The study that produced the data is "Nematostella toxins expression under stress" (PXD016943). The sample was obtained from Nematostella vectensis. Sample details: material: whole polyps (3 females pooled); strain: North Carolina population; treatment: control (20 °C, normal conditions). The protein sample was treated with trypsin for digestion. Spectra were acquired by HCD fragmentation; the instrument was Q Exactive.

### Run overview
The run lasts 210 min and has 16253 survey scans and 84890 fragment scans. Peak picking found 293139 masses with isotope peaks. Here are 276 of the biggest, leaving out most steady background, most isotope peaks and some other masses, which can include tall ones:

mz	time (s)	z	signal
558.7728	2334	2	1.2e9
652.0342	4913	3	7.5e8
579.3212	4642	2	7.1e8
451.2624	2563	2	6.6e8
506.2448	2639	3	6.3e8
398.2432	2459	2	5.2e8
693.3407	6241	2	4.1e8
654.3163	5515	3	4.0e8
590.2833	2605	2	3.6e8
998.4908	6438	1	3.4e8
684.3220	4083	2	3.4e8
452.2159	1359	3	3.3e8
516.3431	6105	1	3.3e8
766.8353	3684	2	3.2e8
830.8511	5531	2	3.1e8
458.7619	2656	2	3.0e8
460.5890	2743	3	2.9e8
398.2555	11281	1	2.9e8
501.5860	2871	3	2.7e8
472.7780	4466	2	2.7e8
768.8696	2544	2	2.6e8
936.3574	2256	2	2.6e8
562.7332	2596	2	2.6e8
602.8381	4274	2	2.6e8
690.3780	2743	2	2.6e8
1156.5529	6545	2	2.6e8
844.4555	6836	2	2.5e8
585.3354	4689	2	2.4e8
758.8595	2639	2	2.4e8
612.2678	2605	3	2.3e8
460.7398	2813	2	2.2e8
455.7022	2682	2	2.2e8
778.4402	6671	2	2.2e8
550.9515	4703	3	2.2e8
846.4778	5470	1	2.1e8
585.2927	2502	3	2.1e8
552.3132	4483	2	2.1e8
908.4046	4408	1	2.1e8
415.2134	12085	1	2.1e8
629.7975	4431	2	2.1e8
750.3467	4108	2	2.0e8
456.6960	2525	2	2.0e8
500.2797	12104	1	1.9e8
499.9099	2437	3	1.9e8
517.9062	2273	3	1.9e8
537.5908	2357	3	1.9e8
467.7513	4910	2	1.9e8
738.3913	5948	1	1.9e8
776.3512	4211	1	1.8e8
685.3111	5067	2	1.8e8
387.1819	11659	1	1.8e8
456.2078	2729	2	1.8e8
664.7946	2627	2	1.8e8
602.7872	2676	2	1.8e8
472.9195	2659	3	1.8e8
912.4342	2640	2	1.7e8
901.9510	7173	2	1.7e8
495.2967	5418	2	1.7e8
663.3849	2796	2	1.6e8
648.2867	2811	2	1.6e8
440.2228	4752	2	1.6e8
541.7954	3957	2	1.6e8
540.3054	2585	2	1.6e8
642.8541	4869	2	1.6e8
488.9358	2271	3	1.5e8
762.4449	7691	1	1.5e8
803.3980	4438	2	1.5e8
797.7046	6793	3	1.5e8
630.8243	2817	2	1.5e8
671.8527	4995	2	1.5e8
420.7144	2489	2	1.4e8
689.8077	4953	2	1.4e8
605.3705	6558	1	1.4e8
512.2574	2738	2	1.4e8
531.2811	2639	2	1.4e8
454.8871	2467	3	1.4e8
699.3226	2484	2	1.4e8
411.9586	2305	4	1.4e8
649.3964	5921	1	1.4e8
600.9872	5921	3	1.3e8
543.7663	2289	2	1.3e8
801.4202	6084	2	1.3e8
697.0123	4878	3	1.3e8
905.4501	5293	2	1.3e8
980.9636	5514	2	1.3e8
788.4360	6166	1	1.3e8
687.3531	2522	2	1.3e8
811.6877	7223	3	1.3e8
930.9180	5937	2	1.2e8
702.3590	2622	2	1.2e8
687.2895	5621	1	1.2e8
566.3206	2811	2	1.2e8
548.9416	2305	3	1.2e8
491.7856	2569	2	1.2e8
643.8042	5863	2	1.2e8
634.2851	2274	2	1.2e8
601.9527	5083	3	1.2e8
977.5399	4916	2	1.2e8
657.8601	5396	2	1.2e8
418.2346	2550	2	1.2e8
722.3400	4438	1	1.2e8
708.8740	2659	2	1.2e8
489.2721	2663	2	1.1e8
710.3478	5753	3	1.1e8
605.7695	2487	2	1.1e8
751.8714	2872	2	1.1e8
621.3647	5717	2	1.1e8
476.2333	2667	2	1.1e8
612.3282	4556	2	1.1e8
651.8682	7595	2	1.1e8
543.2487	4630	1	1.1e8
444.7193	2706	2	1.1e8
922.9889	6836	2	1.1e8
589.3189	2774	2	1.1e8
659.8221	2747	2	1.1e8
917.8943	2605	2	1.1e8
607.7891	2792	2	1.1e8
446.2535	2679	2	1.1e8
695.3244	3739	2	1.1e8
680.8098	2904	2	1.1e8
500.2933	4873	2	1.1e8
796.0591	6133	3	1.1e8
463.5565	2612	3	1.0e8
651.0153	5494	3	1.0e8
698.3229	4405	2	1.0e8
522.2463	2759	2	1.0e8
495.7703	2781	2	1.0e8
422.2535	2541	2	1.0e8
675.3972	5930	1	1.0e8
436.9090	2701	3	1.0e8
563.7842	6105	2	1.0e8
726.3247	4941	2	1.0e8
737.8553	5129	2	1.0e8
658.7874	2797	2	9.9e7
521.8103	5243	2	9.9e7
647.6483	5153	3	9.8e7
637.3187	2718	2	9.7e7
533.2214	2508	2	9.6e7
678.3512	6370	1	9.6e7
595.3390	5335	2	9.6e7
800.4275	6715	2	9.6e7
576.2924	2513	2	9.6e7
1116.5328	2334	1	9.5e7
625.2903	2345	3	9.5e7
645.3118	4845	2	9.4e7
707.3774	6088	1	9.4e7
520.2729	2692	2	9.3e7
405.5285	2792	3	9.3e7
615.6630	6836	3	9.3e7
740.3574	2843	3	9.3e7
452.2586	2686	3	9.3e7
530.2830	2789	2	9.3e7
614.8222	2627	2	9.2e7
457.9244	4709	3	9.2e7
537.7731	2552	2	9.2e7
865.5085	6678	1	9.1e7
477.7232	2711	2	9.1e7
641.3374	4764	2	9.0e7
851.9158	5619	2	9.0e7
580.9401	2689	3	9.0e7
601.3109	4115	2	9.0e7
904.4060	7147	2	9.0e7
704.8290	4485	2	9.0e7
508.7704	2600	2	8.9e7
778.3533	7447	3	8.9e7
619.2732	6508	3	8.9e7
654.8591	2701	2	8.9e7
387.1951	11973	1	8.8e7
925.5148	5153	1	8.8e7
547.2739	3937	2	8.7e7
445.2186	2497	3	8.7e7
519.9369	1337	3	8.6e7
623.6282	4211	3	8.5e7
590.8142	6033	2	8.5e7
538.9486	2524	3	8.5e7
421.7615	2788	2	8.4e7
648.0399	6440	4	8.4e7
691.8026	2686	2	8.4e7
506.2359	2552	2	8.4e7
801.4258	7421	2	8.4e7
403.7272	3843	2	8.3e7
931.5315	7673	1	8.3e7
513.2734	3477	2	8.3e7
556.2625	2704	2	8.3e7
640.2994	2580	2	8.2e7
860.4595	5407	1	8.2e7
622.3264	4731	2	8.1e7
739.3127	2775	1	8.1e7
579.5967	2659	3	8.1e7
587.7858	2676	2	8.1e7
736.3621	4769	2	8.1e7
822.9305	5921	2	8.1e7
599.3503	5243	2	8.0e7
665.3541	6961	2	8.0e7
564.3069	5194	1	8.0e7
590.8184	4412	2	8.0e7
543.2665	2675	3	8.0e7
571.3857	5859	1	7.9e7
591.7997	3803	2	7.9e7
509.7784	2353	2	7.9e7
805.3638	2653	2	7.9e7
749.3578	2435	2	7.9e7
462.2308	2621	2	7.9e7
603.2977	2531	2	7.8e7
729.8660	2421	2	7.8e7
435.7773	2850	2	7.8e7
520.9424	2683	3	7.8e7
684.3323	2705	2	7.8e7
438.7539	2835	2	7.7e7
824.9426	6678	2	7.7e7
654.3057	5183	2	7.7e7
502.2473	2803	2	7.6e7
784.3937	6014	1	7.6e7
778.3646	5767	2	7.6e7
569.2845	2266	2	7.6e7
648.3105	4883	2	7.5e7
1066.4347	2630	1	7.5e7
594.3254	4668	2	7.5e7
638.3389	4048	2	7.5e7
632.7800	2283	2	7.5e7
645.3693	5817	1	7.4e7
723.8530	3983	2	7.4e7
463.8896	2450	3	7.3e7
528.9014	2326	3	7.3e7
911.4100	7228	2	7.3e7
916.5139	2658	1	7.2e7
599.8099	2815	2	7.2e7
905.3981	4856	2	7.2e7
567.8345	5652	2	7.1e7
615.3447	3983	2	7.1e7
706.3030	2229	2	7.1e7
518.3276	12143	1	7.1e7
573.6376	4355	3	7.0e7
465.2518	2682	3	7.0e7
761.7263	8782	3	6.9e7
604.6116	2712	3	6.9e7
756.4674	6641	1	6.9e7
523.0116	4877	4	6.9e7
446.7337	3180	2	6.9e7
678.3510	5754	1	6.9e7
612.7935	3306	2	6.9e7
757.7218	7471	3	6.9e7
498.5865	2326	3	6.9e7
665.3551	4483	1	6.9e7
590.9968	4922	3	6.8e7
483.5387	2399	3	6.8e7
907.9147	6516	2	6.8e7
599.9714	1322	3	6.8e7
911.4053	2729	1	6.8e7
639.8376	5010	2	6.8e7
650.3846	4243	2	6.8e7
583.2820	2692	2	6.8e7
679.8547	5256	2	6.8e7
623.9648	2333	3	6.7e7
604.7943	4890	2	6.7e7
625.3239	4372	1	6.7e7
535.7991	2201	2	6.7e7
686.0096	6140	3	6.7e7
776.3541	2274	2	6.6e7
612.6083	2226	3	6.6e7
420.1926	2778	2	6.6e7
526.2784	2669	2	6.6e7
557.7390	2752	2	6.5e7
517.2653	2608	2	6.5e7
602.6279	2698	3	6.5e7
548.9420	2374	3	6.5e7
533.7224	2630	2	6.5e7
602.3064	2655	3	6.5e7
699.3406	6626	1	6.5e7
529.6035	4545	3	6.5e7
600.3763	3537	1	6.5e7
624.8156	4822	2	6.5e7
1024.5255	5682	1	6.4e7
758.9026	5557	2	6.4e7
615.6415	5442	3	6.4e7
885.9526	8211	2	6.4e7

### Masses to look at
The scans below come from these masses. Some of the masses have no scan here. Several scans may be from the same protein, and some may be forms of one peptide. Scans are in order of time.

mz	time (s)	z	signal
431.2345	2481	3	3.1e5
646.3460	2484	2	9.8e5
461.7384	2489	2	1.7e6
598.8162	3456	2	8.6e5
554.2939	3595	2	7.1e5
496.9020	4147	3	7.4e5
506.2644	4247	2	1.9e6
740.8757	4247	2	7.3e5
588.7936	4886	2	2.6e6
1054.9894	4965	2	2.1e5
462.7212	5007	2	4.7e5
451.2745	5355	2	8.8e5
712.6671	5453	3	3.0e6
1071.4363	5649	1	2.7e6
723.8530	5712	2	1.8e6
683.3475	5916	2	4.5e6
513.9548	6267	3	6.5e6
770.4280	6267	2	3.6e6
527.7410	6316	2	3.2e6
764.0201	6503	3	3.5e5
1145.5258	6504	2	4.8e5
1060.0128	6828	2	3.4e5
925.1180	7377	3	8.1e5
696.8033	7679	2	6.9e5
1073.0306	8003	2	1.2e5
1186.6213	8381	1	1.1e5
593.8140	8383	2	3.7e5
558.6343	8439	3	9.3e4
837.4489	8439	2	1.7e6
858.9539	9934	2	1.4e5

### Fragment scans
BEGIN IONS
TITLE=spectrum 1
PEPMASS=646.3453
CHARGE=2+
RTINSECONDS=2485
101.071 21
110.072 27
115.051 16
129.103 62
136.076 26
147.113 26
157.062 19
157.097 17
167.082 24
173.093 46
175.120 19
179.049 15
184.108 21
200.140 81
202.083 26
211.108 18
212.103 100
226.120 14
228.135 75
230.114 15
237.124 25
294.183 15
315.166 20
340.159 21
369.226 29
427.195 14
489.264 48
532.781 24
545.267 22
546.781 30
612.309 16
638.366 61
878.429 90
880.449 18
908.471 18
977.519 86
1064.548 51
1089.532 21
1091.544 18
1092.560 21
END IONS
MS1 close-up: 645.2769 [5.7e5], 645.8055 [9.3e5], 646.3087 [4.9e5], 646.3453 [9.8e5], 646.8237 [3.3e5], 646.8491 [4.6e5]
Ranking:
  NISPGGQPTAPPR: 99%
Interpreted peaks: 212.103 = internal PGG, 977.519 = y(10), 200.140 = a(2), 228.135 = b(2), 638.366 = y(6), 1064.548 = y(11), 489.264 = y(10)^2, 173.093 = internal TA, 369.226 = y(3), 532.781 = y(11)^2, 101.071 = immonium Q, 315.166 = b(3), 175.120 = y(1), 211.108 = b(2)-NH3, 115.051 = internal GG, 226.120 = internal QP

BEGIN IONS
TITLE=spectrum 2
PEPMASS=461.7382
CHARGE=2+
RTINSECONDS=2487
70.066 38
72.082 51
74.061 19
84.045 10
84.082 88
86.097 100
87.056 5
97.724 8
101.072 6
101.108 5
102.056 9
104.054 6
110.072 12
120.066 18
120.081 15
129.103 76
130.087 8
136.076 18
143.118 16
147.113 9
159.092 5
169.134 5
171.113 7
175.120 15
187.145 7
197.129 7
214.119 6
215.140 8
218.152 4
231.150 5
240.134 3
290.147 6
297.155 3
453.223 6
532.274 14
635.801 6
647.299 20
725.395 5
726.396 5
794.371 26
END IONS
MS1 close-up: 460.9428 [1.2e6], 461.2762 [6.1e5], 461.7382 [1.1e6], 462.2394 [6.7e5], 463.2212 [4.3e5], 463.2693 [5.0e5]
Ranking:
  KFDLEDR: 90%
Interpreted peaks: 86.097 = immonium L/I, 84.082 = immonium K-NH3, 794.371 = y(6), 647.299 = y(5), 120.081 = immonium F, 175.120 = y(1), 532.274 = y(4), 84.045 = immonium E-H2O, 102.056 = immonium E, 290.147 = y(2), 453.223 = precursor-NH3^2, 101.108 = a(1)

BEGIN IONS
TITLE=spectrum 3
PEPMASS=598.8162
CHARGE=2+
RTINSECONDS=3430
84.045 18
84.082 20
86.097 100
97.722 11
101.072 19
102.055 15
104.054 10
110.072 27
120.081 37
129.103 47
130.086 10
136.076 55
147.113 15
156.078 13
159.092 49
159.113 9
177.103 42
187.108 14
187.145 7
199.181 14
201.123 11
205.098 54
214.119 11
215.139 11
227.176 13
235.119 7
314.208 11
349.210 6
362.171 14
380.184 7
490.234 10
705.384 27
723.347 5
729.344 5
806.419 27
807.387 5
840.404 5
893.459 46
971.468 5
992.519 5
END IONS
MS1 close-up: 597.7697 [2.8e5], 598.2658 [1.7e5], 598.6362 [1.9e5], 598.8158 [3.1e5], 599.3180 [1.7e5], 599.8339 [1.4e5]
Ranking:
  GFVSTGGLETTK: 99%
Interpreted peaks: 86.097 = immonium L/I, 205.098 = b(2), 129.103 = y(1)-H2O, 893.459 = y(9), 177.103 = a(2), 120.081 = immonium F, 705.384 = y(7), 806.419 = y(8), 84.082 = immonium K-NH3, 84.045 = immonium E-H2O, 102.055 = immonium E, 147.113 = y(1), 187.108 = internal VS, 130.086 = y(1)-NH3, 159.113 = internal VS-CO, 349.210 = y(3), 992.519 = y(10)

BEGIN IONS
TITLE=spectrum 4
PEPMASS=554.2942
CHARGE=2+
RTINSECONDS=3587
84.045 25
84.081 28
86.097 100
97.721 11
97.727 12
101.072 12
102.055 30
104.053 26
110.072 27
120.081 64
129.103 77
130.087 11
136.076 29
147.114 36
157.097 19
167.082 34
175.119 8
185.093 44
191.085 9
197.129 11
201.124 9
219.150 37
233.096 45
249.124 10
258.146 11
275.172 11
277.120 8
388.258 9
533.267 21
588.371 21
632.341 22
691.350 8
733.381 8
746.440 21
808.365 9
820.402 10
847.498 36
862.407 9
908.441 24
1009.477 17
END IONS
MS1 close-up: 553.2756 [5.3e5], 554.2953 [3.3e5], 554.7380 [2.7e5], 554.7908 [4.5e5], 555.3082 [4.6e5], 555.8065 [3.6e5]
Ranking:
  EMTGTSLLQK: 99%
Interpreted peaks: 86.097 = immonium L/I, 129.103 = y(1)-H2O, 233.096 = a(2), 147.114 = y(1), 847.498 = y(8), 102.055 = a(1), 84.081 = immonium K-NH3, 104.053 = immonium M, 84.045 = immonium E-H2O, 746.440 = y(7), 588.371 = y(5), 101.072 = immonium Q, 258.146 = y(2)-NH3, 130.087 = y(1)-NH3, 275.172 = y(2), 388.258 = y(3)

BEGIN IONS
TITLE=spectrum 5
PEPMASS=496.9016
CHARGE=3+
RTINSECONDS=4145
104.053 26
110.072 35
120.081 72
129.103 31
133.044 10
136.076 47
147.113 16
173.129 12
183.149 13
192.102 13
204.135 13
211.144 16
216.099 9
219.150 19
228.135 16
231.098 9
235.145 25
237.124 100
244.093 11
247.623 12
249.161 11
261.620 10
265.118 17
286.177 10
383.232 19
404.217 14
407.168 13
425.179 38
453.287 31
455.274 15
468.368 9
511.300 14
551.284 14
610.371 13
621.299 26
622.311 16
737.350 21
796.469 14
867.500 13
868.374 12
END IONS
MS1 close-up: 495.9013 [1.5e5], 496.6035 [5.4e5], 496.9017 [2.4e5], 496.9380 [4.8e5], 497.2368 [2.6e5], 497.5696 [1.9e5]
Ranking:
  HGETPVMDAFAEGK: 99%
Interpreted peaks: 120.081 = immonium F, 425.179 = b(4), 110.072 = immonium H, 129.103 = y(1)-H2O, 104.053 = immonium M, 621.299 = b(6), 737.350 = y(7), 147.113 = y(1), 404.217 = y(4), 551.284 = y(5), 407.168 = b(4)-H2O, 204.135 = y(2), 261.620 = b(5)^2

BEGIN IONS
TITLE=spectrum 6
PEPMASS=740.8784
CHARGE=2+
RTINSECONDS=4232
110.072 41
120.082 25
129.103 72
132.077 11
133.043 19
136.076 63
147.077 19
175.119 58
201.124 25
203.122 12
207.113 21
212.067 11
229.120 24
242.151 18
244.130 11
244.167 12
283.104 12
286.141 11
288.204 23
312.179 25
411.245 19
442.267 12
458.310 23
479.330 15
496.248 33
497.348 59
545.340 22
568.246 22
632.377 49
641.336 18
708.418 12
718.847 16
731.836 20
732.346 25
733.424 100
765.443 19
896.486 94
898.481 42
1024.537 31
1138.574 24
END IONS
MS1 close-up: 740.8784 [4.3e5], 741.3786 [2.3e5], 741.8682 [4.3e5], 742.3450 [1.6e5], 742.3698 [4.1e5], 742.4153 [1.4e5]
Ranking:
  LDNNQYTSSGILR: 99%
Interpreted peaks: 733.424 = y(7), 896.486 = y(8), 136.076 = immonium Y, 175.119 = y(1), 632.377 = y(6), 1024.537 = y(9), 201.124 = a(2), 1138.574 = y(10), 229.120 = b(2), 288.204 = y(2), 458.310 = y(4), 545.340 = y(5), 568.246 = b(5)-NH3

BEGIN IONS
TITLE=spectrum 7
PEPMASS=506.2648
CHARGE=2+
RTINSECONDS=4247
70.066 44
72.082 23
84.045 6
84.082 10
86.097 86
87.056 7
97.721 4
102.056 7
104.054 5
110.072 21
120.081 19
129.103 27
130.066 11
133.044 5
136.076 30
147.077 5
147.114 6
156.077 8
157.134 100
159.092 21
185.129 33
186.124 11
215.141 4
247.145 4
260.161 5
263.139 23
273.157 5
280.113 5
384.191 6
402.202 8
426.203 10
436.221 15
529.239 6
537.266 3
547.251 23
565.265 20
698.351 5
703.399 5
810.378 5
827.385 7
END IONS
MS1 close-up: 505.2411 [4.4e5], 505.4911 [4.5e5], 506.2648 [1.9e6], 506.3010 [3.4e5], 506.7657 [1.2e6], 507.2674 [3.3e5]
Ranking:
  AIESGKYPF: 55%
Interpreted peaks: 157.134 = a(2), 86.097 = immonium L/I, 70.066 = immonium P, 185.129 = b(2), 136.076 = immonium Y, 263.139 = y(2), 120.081 = immonium F, 436.221 = internal SGKY, 186.124 = internal GK, 426.203 = y(3), 84.082 = immonium K-NH3, 102.056 = immonium E, 84.045 = immonium E-H2O, 698.351 = y(6), 273.157 = internal SGK, 537.266 = y(4)-NH3

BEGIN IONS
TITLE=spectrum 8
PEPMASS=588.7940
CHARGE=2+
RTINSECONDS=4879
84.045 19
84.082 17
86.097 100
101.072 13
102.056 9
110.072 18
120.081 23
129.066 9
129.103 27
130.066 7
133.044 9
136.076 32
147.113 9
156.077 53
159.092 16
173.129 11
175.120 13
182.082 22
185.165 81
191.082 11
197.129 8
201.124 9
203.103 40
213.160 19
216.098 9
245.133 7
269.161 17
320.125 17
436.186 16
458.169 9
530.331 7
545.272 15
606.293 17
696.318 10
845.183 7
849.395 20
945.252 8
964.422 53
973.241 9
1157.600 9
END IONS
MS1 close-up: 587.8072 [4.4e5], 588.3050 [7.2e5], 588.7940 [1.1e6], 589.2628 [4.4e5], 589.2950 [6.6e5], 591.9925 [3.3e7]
Ranking:
  VIDGWGIC[Carbamidomethyl]EK: 99%
Interpreted peaks: 86.097 = immonium L/I, 185.165 = a(2), 964.422 = y(8), 129.103 = y(1)-H2O, 849.395 = y(7), 213.160 = b(2), 84.045 = immonium E-H2O, 606.293 = y(5), 84.082 = immonium K-NH3, 436.186 = y(3), 159.092 = immonium W, 102.056 = immonium E, 147.113 = y(1), 133.044 = immonium C(cam)

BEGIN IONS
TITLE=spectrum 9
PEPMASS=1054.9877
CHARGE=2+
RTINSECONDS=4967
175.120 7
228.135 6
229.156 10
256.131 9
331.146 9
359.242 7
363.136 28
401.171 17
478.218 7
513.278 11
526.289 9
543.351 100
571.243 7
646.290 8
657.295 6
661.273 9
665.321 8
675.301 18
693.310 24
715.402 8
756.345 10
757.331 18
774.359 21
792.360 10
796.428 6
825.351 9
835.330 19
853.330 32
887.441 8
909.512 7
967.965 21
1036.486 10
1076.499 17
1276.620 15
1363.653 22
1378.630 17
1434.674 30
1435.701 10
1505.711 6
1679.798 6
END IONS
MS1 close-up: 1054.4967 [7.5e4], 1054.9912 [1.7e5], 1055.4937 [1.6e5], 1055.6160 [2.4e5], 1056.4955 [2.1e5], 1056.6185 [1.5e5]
Ranking:
  SSPASSSAASSLSQEEEDLAR: 90%
Interpreted peaks: 1434.674 = y(13), 1363.653 = y(12), 967.965 = y(19)^2, 675.301 = b(8), 1076.499 = y(9), 1276.620 = y(11), 256.131 = internal SPA, 175.120 = y(1), 359.242 = y(3), 1505.711 = y(14), 657.295 = b(8)-H2O, 1679.798 = y(16)

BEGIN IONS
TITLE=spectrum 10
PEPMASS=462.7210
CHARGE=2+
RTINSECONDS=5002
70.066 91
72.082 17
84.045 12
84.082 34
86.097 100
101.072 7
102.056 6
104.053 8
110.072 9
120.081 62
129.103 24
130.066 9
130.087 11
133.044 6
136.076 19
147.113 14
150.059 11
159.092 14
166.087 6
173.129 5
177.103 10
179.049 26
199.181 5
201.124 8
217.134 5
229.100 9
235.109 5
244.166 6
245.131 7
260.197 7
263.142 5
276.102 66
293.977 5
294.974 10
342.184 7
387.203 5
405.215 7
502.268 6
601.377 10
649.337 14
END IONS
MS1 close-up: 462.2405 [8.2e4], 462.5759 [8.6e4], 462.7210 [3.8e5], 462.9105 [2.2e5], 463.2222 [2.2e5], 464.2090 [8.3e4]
Ranking:
  KEFPFPC[Carbamidomethyl]: 95%
Interpreted peaks: 70.066 = immonium P, 276.102 = y(2), 120.081 = immonium F, 84.082 = immonium K-NH3, 179.049 = y(1), 649.337 = b(5), 84.045 = immonium E-H2O, 245.131 = internal FP, 405.215 = b(3), 342.184 = internal PFP, 133.044 = immonium C(cam), 502.268 = b(4), 102.056 = immonium E, 217.134 = internal FP-CO, 387.203 = b(3)-H2O

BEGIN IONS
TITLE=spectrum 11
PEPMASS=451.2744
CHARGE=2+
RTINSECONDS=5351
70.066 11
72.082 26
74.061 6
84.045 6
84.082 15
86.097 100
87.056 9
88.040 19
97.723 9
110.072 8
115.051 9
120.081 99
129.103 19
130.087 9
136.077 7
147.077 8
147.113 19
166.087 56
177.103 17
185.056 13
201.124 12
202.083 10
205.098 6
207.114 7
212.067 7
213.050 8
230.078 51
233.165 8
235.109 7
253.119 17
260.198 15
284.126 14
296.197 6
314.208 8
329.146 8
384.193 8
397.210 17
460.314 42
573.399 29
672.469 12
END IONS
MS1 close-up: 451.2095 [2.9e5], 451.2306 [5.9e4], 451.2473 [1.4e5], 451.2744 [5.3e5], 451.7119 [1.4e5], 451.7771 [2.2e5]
Ranking:
  DNVISLIK: 99%
Interpreted peaks: 86.097 = immonium L/I, 230.078 = b(2), 460.314 = y(4), 573.399 = y(5), 72.082 = immonium V, 129.103 = y(1)-H2O, 147.113 = y(1), 88.040 = a(1), 84.082 = immonium K-NH3, 260.198 = y(2), 672.469 = y(6), 201.124 = internal IS, 202.083 = a(2), 87.056 = immonium N, 130.087 = y(1)-NH3, 314.208 = internal ISL, 329.146 = b(3), 213.050 = b(2)-NH3, 212.067 = b(2)-H2O, 296.197 = internal ISL-H2O

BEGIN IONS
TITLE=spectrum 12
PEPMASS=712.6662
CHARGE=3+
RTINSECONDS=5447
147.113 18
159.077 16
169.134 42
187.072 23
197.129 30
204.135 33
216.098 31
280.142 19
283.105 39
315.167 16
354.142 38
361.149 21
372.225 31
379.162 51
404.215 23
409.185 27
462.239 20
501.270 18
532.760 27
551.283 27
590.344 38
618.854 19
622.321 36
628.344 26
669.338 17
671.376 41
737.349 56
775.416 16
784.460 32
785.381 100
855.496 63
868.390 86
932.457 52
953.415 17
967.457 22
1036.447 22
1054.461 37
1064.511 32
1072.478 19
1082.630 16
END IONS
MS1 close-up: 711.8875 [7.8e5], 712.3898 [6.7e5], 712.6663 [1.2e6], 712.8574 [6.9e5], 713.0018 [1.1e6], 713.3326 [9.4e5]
Against scan 5, this peptide measures about 647.29 Da heavier. The peaks in common include that scan's y(1), y(2), y(4), y(5) and y(7). Shifted by that mass: that scan's b(4) to 1072.478 (b(10) here).
Ranking:
  EGNAIYHGETPVMDAFAEGK: 99%
Interpreted peaks: 868.390 = y(8), 737.349 = y(7), 169.134 = internal PV-CO, 283.105 = b(3)-H2O, 354.142 = b(4)-H2O, 1054.461 = b(10)-H2O, 622.321 = y(6), 204.135 = y(2), 1064.511 = y(10), 197.129 = internal PV, 532.760 = y(10)^2, 551.283 = y(5), 404.215 = y(4), 187.072 = b(2), 967.457 = y(9), 462.239 = internal NAIY, 1072.478 = b(10), 147.113 = y(1), 953.415 = b(9)-H2O, 315.167 = y(3)-H2O, 159.077 = a(2)

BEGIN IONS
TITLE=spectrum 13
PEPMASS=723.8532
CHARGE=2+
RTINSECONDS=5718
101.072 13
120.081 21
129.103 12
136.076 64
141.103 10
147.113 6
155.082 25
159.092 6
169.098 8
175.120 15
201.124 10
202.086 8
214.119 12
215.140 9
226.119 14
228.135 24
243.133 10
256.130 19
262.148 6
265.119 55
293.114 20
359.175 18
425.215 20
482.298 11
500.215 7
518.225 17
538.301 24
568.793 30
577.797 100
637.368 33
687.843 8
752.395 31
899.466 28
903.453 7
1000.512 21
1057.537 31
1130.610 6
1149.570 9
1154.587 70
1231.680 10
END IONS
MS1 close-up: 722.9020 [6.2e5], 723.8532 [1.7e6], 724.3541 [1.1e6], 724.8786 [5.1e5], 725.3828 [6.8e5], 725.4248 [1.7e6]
Ranking:
  YEPGTFDVIYSR: 99%
Interpreted peaks: 577.797 = y(10)^2, 1154.587 = y(10), 136.076 = immonium Y, 265.119 = a(2), 637.368 = y(5), 752.395 = y(6), 1057.537 = y(9), 568.793 = y(10)-H2O^2, 899.466 = y(7), 155.082 = internal PG, 538.301 = y(4), 120.081 = immonium F, 1000.512 = y(8), 293.114 = b(2), 425.215 = y(3), 256.130 = internal PGT, 518.225 = internal PGTFD, 175.120 = y(1)

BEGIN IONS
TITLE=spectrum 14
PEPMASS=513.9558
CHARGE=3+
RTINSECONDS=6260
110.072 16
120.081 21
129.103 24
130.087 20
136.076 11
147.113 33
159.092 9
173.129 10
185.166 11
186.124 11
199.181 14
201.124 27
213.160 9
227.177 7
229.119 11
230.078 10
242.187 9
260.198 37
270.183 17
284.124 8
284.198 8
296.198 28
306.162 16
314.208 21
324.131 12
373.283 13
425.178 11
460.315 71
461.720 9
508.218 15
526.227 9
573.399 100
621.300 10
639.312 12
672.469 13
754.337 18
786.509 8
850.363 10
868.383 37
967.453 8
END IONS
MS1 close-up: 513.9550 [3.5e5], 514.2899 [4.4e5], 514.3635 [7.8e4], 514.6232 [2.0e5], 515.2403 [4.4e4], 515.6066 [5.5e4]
Against scan 11, the neutral mass is about 638.31 Da heavier. Shared peaks include scan 11's y(1), y(2), y(4), y(5) and y(6). Shifted by that mass: that scan's b(2) to 868.383 (b(8) here), b(3) to 967.453 (b(9) here).
Ranking:
  GEHTTLDNVISLIK: 99%
Interpreted peaks: 573.399 = y(5), 460.315 = y(4), 868.383 = b(8), 260.198 = y(2), 147.113 = y(1), 296.198 = internal ISL-H2O, 201.124 = internal IS, 129.103 = y(1)-H2O, 314.208 = internal ISL, 130.087 = y(1)-NH3, 754.337 = b(7), 110.072 = immonium H, 508.218 = b(5)-H2O, 199.181 = internal LI-CO, 373.283 = y(3), 672.469 = y(6), 639.312 = b(6), 324.131 = b(3), 425.178 = b(4), 185.166 = internal VI-CO, 229.119 = internal LD, 230.078 = internal DN, 173.129 = internal IS-CO, 621.300 = b(6)-H2O, 526.227 = b(5), 213.160 = internal VI, 242.187 = y(2)-H2O, 967.453 = b(9), 786.509 = y(7), 227.177 = internal LI

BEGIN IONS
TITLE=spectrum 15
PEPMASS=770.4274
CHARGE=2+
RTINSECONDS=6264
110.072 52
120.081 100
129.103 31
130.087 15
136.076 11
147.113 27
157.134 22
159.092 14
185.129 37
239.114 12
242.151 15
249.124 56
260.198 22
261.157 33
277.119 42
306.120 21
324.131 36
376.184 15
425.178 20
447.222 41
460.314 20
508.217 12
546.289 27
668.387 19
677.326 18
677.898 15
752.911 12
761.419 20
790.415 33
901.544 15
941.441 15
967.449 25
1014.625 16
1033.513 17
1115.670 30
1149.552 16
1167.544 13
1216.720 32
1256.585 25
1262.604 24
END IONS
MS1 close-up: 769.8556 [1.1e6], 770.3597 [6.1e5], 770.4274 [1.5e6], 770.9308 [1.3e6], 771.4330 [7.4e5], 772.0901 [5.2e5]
The same neutral mass as scan 14, at another charge and at about the same time. Recurring here: that scan's b(3), b(4), b(9), y(1), y(2) and y(4).
Ranking:
  GEHTTLDNVISLIK: 99%
Interpreted peaks: 110.072 = immonium H, 324.131 = b(3), 1216.720 = y(11), 129.103 = y(1)-H2O, 1115.670 = y(10), 147.113 = y(1), 967.449 = b(9), 260.198 = y(2), 306.120 = b(3)-H2O, 460.314 = y(4), 425.178 = b(4), 761.419 = precursor-H2O^2, 668.387 = y(12)-H2O^2, 1149.552 = b(11)-H2O, 1014.625 = y(9), 901.544 = y(8), 130.087 = y(1)-NH3, 239.114 = internal HT, 508.217 = b(5)-H2O
Probable second peptide in the scan: FENDGWLMVADNK (2+), giving 261.157 = y(2), 277.119 = b(2), 376.184 = y(3), 447.222 = y(4), 546.289 = y(5), 677.326 = y(6), 790.415 = y(7), 1033.513 = y(9)

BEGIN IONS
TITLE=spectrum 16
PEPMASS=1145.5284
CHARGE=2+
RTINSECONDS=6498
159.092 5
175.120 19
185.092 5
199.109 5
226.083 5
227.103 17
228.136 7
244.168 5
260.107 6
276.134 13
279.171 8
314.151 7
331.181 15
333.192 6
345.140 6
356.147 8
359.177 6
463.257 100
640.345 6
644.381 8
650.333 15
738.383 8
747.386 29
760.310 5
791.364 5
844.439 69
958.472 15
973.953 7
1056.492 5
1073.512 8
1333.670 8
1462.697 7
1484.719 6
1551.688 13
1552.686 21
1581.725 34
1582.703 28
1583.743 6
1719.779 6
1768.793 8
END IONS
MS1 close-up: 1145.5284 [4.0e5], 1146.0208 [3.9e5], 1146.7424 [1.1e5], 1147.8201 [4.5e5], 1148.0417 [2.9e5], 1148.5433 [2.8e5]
Ranking:
  ENTPEEQEFLDNPPPGYKW: 99%
Interpreted peaks: 844.439 = y(7), 747.386 = y(6), 958.472 = y(8), 650.333 = y(5), 1333.670 = y(11), 1073.512 = y(9), 356.147 = internal PEE, 1462.697 = y(12), 640.345 = internal PPPGYK, 345.140 = b(3), 1719.779 = y(14), 333.192 = y(2), 226.083 = b(2)-H2O, 159.092 = immonium W, 1056.492 = y(9)-NH3

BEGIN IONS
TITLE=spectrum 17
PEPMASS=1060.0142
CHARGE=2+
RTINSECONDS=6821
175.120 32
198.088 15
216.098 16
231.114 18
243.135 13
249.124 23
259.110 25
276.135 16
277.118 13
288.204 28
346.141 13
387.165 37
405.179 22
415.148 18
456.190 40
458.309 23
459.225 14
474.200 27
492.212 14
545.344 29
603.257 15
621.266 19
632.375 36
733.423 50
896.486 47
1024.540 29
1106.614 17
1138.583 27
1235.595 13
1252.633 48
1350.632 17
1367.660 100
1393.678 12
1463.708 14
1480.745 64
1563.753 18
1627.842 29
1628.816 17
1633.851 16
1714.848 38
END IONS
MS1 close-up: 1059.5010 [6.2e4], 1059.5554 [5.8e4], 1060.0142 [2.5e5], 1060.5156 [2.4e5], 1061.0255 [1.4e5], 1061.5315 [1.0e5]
Against scan 6, the neutral mass is about 638.27 Da heavier. Recurring here: scan 6's y(2), y(4), y(5), y(6), y(7), y(8), y(9) and y(10).
Ranking:
  EFQSFLDNNQYTSSGILR: 99%
Interpreted peaks: 1367.660 = y(12), 1480.745 = y(13), 733.423 = y(7), 1252.633 = y(11), 896.486 = y(8), 1714.848 = y(15), 387.165 = b(3)-H2O, 632.375 = y(6), 175.120 = y(1), 1024.540 = y(9), 545.344 = y(5), 288.204 = y(2), 474.200 = b(4)-H2O, 1138.583 = y(10), 259.110 = b(2)-H2O, 458.309 = y(4), 249.124 = a(2), 405.179 = b(3), 621.266 = b(5)-H2O, 1350.632 = y(12)-NH3, 216.098 = internal QS, 276.135 = internal FQ, 198.088 = internal QS-H2O, 492.212 = b(4), 1463.708 = y(13)-NH3, 277.118 = b(2), 1235.595 = y(11)-NH3

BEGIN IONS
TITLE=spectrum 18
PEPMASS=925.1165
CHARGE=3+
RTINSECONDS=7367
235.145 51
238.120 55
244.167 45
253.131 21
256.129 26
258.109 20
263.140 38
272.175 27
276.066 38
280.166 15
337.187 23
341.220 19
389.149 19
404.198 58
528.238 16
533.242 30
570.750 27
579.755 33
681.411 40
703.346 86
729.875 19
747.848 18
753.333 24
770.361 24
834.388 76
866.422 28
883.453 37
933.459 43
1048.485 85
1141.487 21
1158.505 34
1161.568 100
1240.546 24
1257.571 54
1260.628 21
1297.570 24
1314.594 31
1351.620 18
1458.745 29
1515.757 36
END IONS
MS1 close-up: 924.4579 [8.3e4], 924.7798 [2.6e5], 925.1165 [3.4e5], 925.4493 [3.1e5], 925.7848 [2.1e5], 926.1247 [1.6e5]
Ranking:
  QFTHNAALC[Carbamidomethyl]DVGPTVLDVMGLEC[Carbamidomethyl]PK picked at isotope +1: 99%
Interpreted peaks: 1161.568 = y(10), 703.346 = y(6), 1048.485 = y(9), 834.388 = y(7), 404.198 = y(3), 238.120 = internal GPT-H2O, 1257.571 = b(11), 244.167 = y(2), 933.459 = y(8), 276.066 = internal C[Carbamidomethyl]D, 883.453 = b(8), 1515.757 = y(14), 1158.505 = b(10), 579.755 = b(10)^2, 1314.594 = b(12), 533.242 = y(4), 1458.745 = y(13), 866.422 = b(8)-NH3, 570.750 = b(10)-H2O^2, 256.129 = internal GPT, 1297.570 = b(12)-NH3, 753.333 = b(7)-NH3, 770.361 = b(7), 1240.546 = b(11)-NH3, 1141.487 = b(10)-NH3, 1260.628 = y(11), 729.875 = y(13)^2, 389.149 = internal LC[Carbamidomethyl]D, 747.848 = b(14)-H2O^2

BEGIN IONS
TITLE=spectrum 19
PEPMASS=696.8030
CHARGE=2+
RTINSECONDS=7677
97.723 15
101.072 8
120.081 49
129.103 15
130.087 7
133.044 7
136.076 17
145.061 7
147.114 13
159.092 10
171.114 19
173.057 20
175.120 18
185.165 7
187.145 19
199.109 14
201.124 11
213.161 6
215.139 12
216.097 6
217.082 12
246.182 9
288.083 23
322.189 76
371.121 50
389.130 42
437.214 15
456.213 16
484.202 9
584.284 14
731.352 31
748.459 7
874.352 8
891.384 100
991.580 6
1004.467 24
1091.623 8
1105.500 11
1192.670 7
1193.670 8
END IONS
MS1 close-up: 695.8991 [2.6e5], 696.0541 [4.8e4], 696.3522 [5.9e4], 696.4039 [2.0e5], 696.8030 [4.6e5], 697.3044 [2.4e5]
Ranking:
  DGDTIC[Carbamidomethyl]FFDFR: 99%
Interpreted peaks: 891.384 = y(6), 322.189 = y(2), 371.121 = b(4)-H2O, 120.081 = immonium F, 389.130 = b(4), 731.352 = y(5), 1004.467 = y(7), 288.083 = b(3), 173.057 = b(2), 187.145 = internal TI-CO, 175.120 = y(1), 437.214 = y(3), 584.284 = y(4), 217.082 = internal DT, 215.139 = internal TI, 484.202 = b(5)-H2O, 874.352 = y(6)-NH3, 133.044 = immonium C(cam), 145.061 = a(2)

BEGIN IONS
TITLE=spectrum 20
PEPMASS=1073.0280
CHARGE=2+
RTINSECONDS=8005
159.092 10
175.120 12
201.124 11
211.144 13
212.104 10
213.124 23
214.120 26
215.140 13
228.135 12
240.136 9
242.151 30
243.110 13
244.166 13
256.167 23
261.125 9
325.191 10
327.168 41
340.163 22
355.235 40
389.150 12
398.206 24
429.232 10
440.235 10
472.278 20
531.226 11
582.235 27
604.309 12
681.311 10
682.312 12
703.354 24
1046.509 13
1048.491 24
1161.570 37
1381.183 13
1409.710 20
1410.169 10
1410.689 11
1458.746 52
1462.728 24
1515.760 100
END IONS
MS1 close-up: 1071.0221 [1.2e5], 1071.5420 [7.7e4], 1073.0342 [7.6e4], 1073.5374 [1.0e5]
Ranking:
  AALC[Carbamidomethyl]DVGPTVLDVMGLEC[Carbamidomethyl]PK: 90%
Interpreted peaks: 1515.760 = y(14), 1458.746 = y(13), 1161.570 = y(10), 1048.491 = y(9), 703.354 = y(6), 256.167 = b(3), 244.166 = y(2), 389.150 = internal LC[Carbamidomethyl]D, 531.226 = b(5)

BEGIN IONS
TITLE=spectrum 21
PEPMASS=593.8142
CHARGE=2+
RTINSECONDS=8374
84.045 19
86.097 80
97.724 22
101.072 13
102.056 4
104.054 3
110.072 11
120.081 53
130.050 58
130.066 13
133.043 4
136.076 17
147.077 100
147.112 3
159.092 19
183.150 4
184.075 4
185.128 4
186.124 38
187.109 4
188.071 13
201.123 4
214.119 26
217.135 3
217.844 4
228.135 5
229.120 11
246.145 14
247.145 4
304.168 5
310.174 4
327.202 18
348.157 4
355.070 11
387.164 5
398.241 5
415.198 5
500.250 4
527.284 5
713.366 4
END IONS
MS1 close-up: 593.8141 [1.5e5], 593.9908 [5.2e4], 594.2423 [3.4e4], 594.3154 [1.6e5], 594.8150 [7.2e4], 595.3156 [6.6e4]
Ranking:
  NVLAEWLDVQ: 99%
Interpreted peaks: 147.077 = y(1), 86.097 = immonium L/I, 130.050 = y(1)-NH3, 186.124 = a(2), 214.119 = b(2), 84.045 = immonium E-H2O, 159.092 = immonium W, 327.202 = b(3), 246.145 = y(2), 101.072 = immonium Q, 229.120 = y(2)-NH3, 415.198 = internal WLD, 387.164 = internal AEW, 228.135 = y(2)-H2O, 398.241 = b(4), 527.284 = b(5), 713.366 = b(6), 102.056 = immonium E, 185.128 = internal LA, 310.174 = b(3)-NH3, 500.250 = internal LAEW

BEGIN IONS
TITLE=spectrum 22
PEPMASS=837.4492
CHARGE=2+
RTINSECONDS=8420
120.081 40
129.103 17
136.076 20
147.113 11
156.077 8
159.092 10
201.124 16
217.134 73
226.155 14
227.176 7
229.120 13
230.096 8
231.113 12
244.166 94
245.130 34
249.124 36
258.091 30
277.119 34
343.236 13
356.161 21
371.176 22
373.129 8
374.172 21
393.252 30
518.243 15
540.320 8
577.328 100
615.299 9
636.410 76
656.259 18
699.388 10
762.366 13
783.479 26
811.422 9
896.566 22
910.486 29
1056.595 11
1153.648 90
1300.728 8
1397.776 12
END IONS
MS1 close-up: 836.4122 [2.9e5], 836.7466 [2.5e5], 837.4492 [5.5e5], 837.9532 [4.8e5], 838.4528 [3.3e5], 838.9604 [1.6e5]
Ranking:
  EFPFPC[Carbamidomethyl]LFPPVVPK: 99%
Interpreted peaks: 577.328 = y(10)^2, 244.166 = y(2), 1153.648 = y(10), 636.410 = y(6), 217.134 = internal FP-CO, 120.081 = immonium F, 249.124 = a(2), 245.130 = internal FP, 277.119 = b(2), 258.091 = internal PC[Carbamidomethyl], 393.252 = internal PPVV, 783.479 = y(7), 371.176 = internal PC[Carbamidomethyl]L, 896.566 = y(8), 374.172 = b(3), 356.161 = b(3)-H2O, 129.103 = y(1)-H2O, 518.243 = internal FPC[Carbamidomethyl]L, 226.155 = y(2)-H2O, 762.366 = internal PFPC[Carbamidomethyl]LF, 343.236 = y(3), 1397.776 = y(12), 1056.595 = y(9), 147.113 = y(1), 699.388 = y(12)^2, 615.299 = internal PFPC[Carbamidomethyl]L, 1300.728 = y(11), 230.096 = internal PC[Carbamidomethyl]-CO

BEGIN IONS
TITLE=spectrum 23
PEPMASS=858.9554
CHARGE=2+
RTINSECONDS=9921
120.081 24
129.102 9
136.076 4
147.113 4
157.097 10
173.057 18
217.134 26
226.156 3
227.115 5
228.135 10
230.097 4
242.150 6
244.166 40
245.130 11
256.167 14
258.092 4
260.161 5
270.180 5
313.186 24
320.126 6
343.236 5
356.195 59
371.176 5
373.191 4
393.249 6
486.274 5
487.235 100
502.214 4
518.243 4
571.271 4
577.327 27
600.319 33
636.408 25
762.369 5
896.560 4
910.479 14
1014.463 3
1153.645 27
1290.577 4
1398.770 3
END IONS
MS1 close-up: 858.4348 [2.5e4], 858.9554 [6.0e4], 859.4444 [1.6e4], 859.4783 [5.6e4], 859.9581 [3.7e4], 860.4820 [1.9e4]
Against scan 22, the neutral mass is about 43.01 Da heavier. The peaks in common include scan 22's y(1), y(2), y(3), y(6), y(8), y(10) and y(10)^2. Moved by the same mass: scan 22's b(2) to 320.126.
Ranking:
  [Carbamyl]-EFPFPC[Carbamidomethyl]LFPPVVPK: 90%
Interpreted peaks: 244.166 = y(2), 1153.645 = y(10), 577.327 = y(10)^2, 636.408 = y(6), 120.081 = immonium F, 173.057 = b(1), 129.102 = y(1)-H2O, 320.126 = b(2), 393.249 = internal PPVV, 371.176 = internal PC[Carbamidomethyl]L, 343.236 = y(3), 762.369 = internal PFPC[Carbamidomethyl]LF, 896.560 = y(8), 147.113 = y(1), 502.214 = internal PFPC[Carbamidomethyl], 518.243 = internal FPC[Carbamidomethyl]L, 226.156 = y(2)-H2O

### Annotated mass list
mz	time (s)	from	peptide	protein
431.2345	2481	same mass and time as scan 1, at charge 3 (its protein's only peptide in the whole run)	NISPGGQPTAPPR	C2 domain-containing protein (A7RRD6) (rests on one peptide)
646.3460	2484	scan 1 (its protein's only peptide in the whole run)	NISPGGQPTAPPR	C2 domain-containing protein (A7RRD6) (rests on one peptide)
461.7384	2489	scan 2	KFDLEDR	2,3-bisphosphoglycerate-independent phosphoglycerate mutase (A7RZB7)
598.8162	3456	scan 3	GFVSTGGLETTK	phosphoethanolamine N-methyltransferase (A7S0M9)
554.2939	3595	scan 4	EMTGTSLLQK	2,3-bisphosphoglycerate-independent phosphoglycerate mutase (A7RZB7)
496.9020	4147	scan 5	HGETPVMDAFAEGK	2,3-bisphosphoglycerate-independent phosphoglycerate mutase (A7RZB7)
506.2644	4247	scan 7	AIESGKYPF (uncertain)	2,3-bisphosphoglycerate-independent phosphoglycerate mutase (A7RZB7), if the peptide is right
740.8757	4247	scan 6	LDNNQYTSSGILR	phosphoethanolamine N-methyltransferase (A7S0M9)
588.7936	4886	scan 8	VIDGWGIC[Carbamidomethyl]EK	2,3-bisphosphoglycerate-independent phosphoglycerate mutase (A7RZB7)
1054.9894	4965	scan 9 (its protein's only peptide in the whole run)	SSPASSSAASSLSQEEEDLAR	Signal transducing adapter molecule 1 (A7RQF8) (rests on one peptide)
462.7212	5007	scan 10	KEFPFPC[Carbamidomethyl]	2,3-bisphosphoglycerate-independent phosphoglycerate mutase (A7RZB7)
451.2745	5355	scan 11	DNVISLIK	2,3-bisphosphoglycerate-independent phosphoglycerate mutase (A7RZB7)
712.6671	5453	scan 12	EGNAIYHGETPVMDAFAEGK	2,3-bisphosphoglycerate-independent phosphoglycerate mutase (A7RZB7)
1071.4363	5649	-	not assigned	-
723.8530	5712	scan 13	YEPGTFDVIYSR	phosphoethanolamine N-methyltransferase (A7S0M9)
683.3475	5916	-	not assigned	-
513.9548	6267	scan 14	GEHTTLDNVISLIK	2,3-bisphosphoglycerate-independent phosphoglycerate mutase (A7RZB7)
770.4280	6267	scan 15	GEHTTLDNVISLIK	2,3-bisphosphoglycerate-independent phosphoglycerate mutase (A7RZB7)
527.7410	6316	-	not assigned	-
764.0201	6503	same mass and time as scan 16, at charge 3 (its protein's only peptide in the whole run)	ENTPEEQEFLDNPPPGYKW	DUF924-domain-containing protein (A7SLK6) (rests on one peptide)
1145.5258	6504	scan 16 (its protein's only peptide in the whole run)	ENTPEEQEFLDNPPPGYKW	DUF924-domain-containing protein (A7SLK6) (rests on one peptide)
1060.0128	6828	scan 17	EFQSFLDNNQYTSSGILR	phosphoethanolamine N-methyltransferase (A7S0M9)
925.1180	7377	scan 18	QFTHNAALC[Carbamidomethyl]DVGPTVLDVMGLEC[Carbamidomethyl]PK picked at isotope +1	2,3-bisphosphoglycerate-independent phosphoglycerate mutase (A7RZB7)
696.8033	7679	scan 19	DGDTIC[Carbamidomethyl]FFDFR	2,3-bisphosphoglycerate-independent phosphoglycerate mutase (A7RZB7)
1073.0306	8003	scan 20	AALC[Carbamidomethyl]DVGPTVLDVMGLEC[Carbamidomethyl]PK	2,3-bisphosphoglycerate-independent phosphoglycerate mutase (A7RZB7)
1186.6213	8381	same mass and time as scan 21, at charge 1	NVLAEWLDVQ	2,3-bisphosphoglycerate-independent phosphoglycerate mutase (A7RZB7)
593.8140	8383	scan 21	NVLAEWLDVQ	2,3-bisphosphoglycerate-independent phosphoglycerate mutase (A7RZB7)
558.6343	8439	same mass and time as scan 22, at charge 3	EFPFPC[Carbamidomethyl]LFPPVVPK	2,3-bisphosphoglycerate-independent phosphoglycerate mutase (A7RZB7)
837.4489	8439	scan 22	EFPFPC[Carbamidomethyl]LFPPVVPK	2,3-bisphosphoglycerate-independent phosphoglycerate mutase (A7RZB7)
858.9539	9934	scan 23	[Carbamyl]-EFPFPC[Carbamidomethyl]LFPPVVPK	2,3-bisphosphoglycerate-independent phosphoglycerate mutase (A7RZB7)

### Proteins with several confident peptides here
- Scans 2, 4, 5, 8, 10, 11, 12, 14, 15, 18, 19, 20, 21, 22 and 23: 13 peptides of 2,3-bisphosphoglycerate-independent phosphoglycerate mutase (NEMVEDRAFT_v1g183697, A7RZB7). These scans cover residues 12-21, 23-42, 214-227, 256-266, 302-326, 353-359 and 481-515 of its 515 residues. Scan 7 may belong here too.
- Scans 3, 6, 13 and 17: 4 peptides of phosphoethanolamine N-methyltransferase (NEMVEDRAFT_v1g164983, A7S0M9). These scans cover residues 8-25, 33-44 and 117-128 of its 265 residues.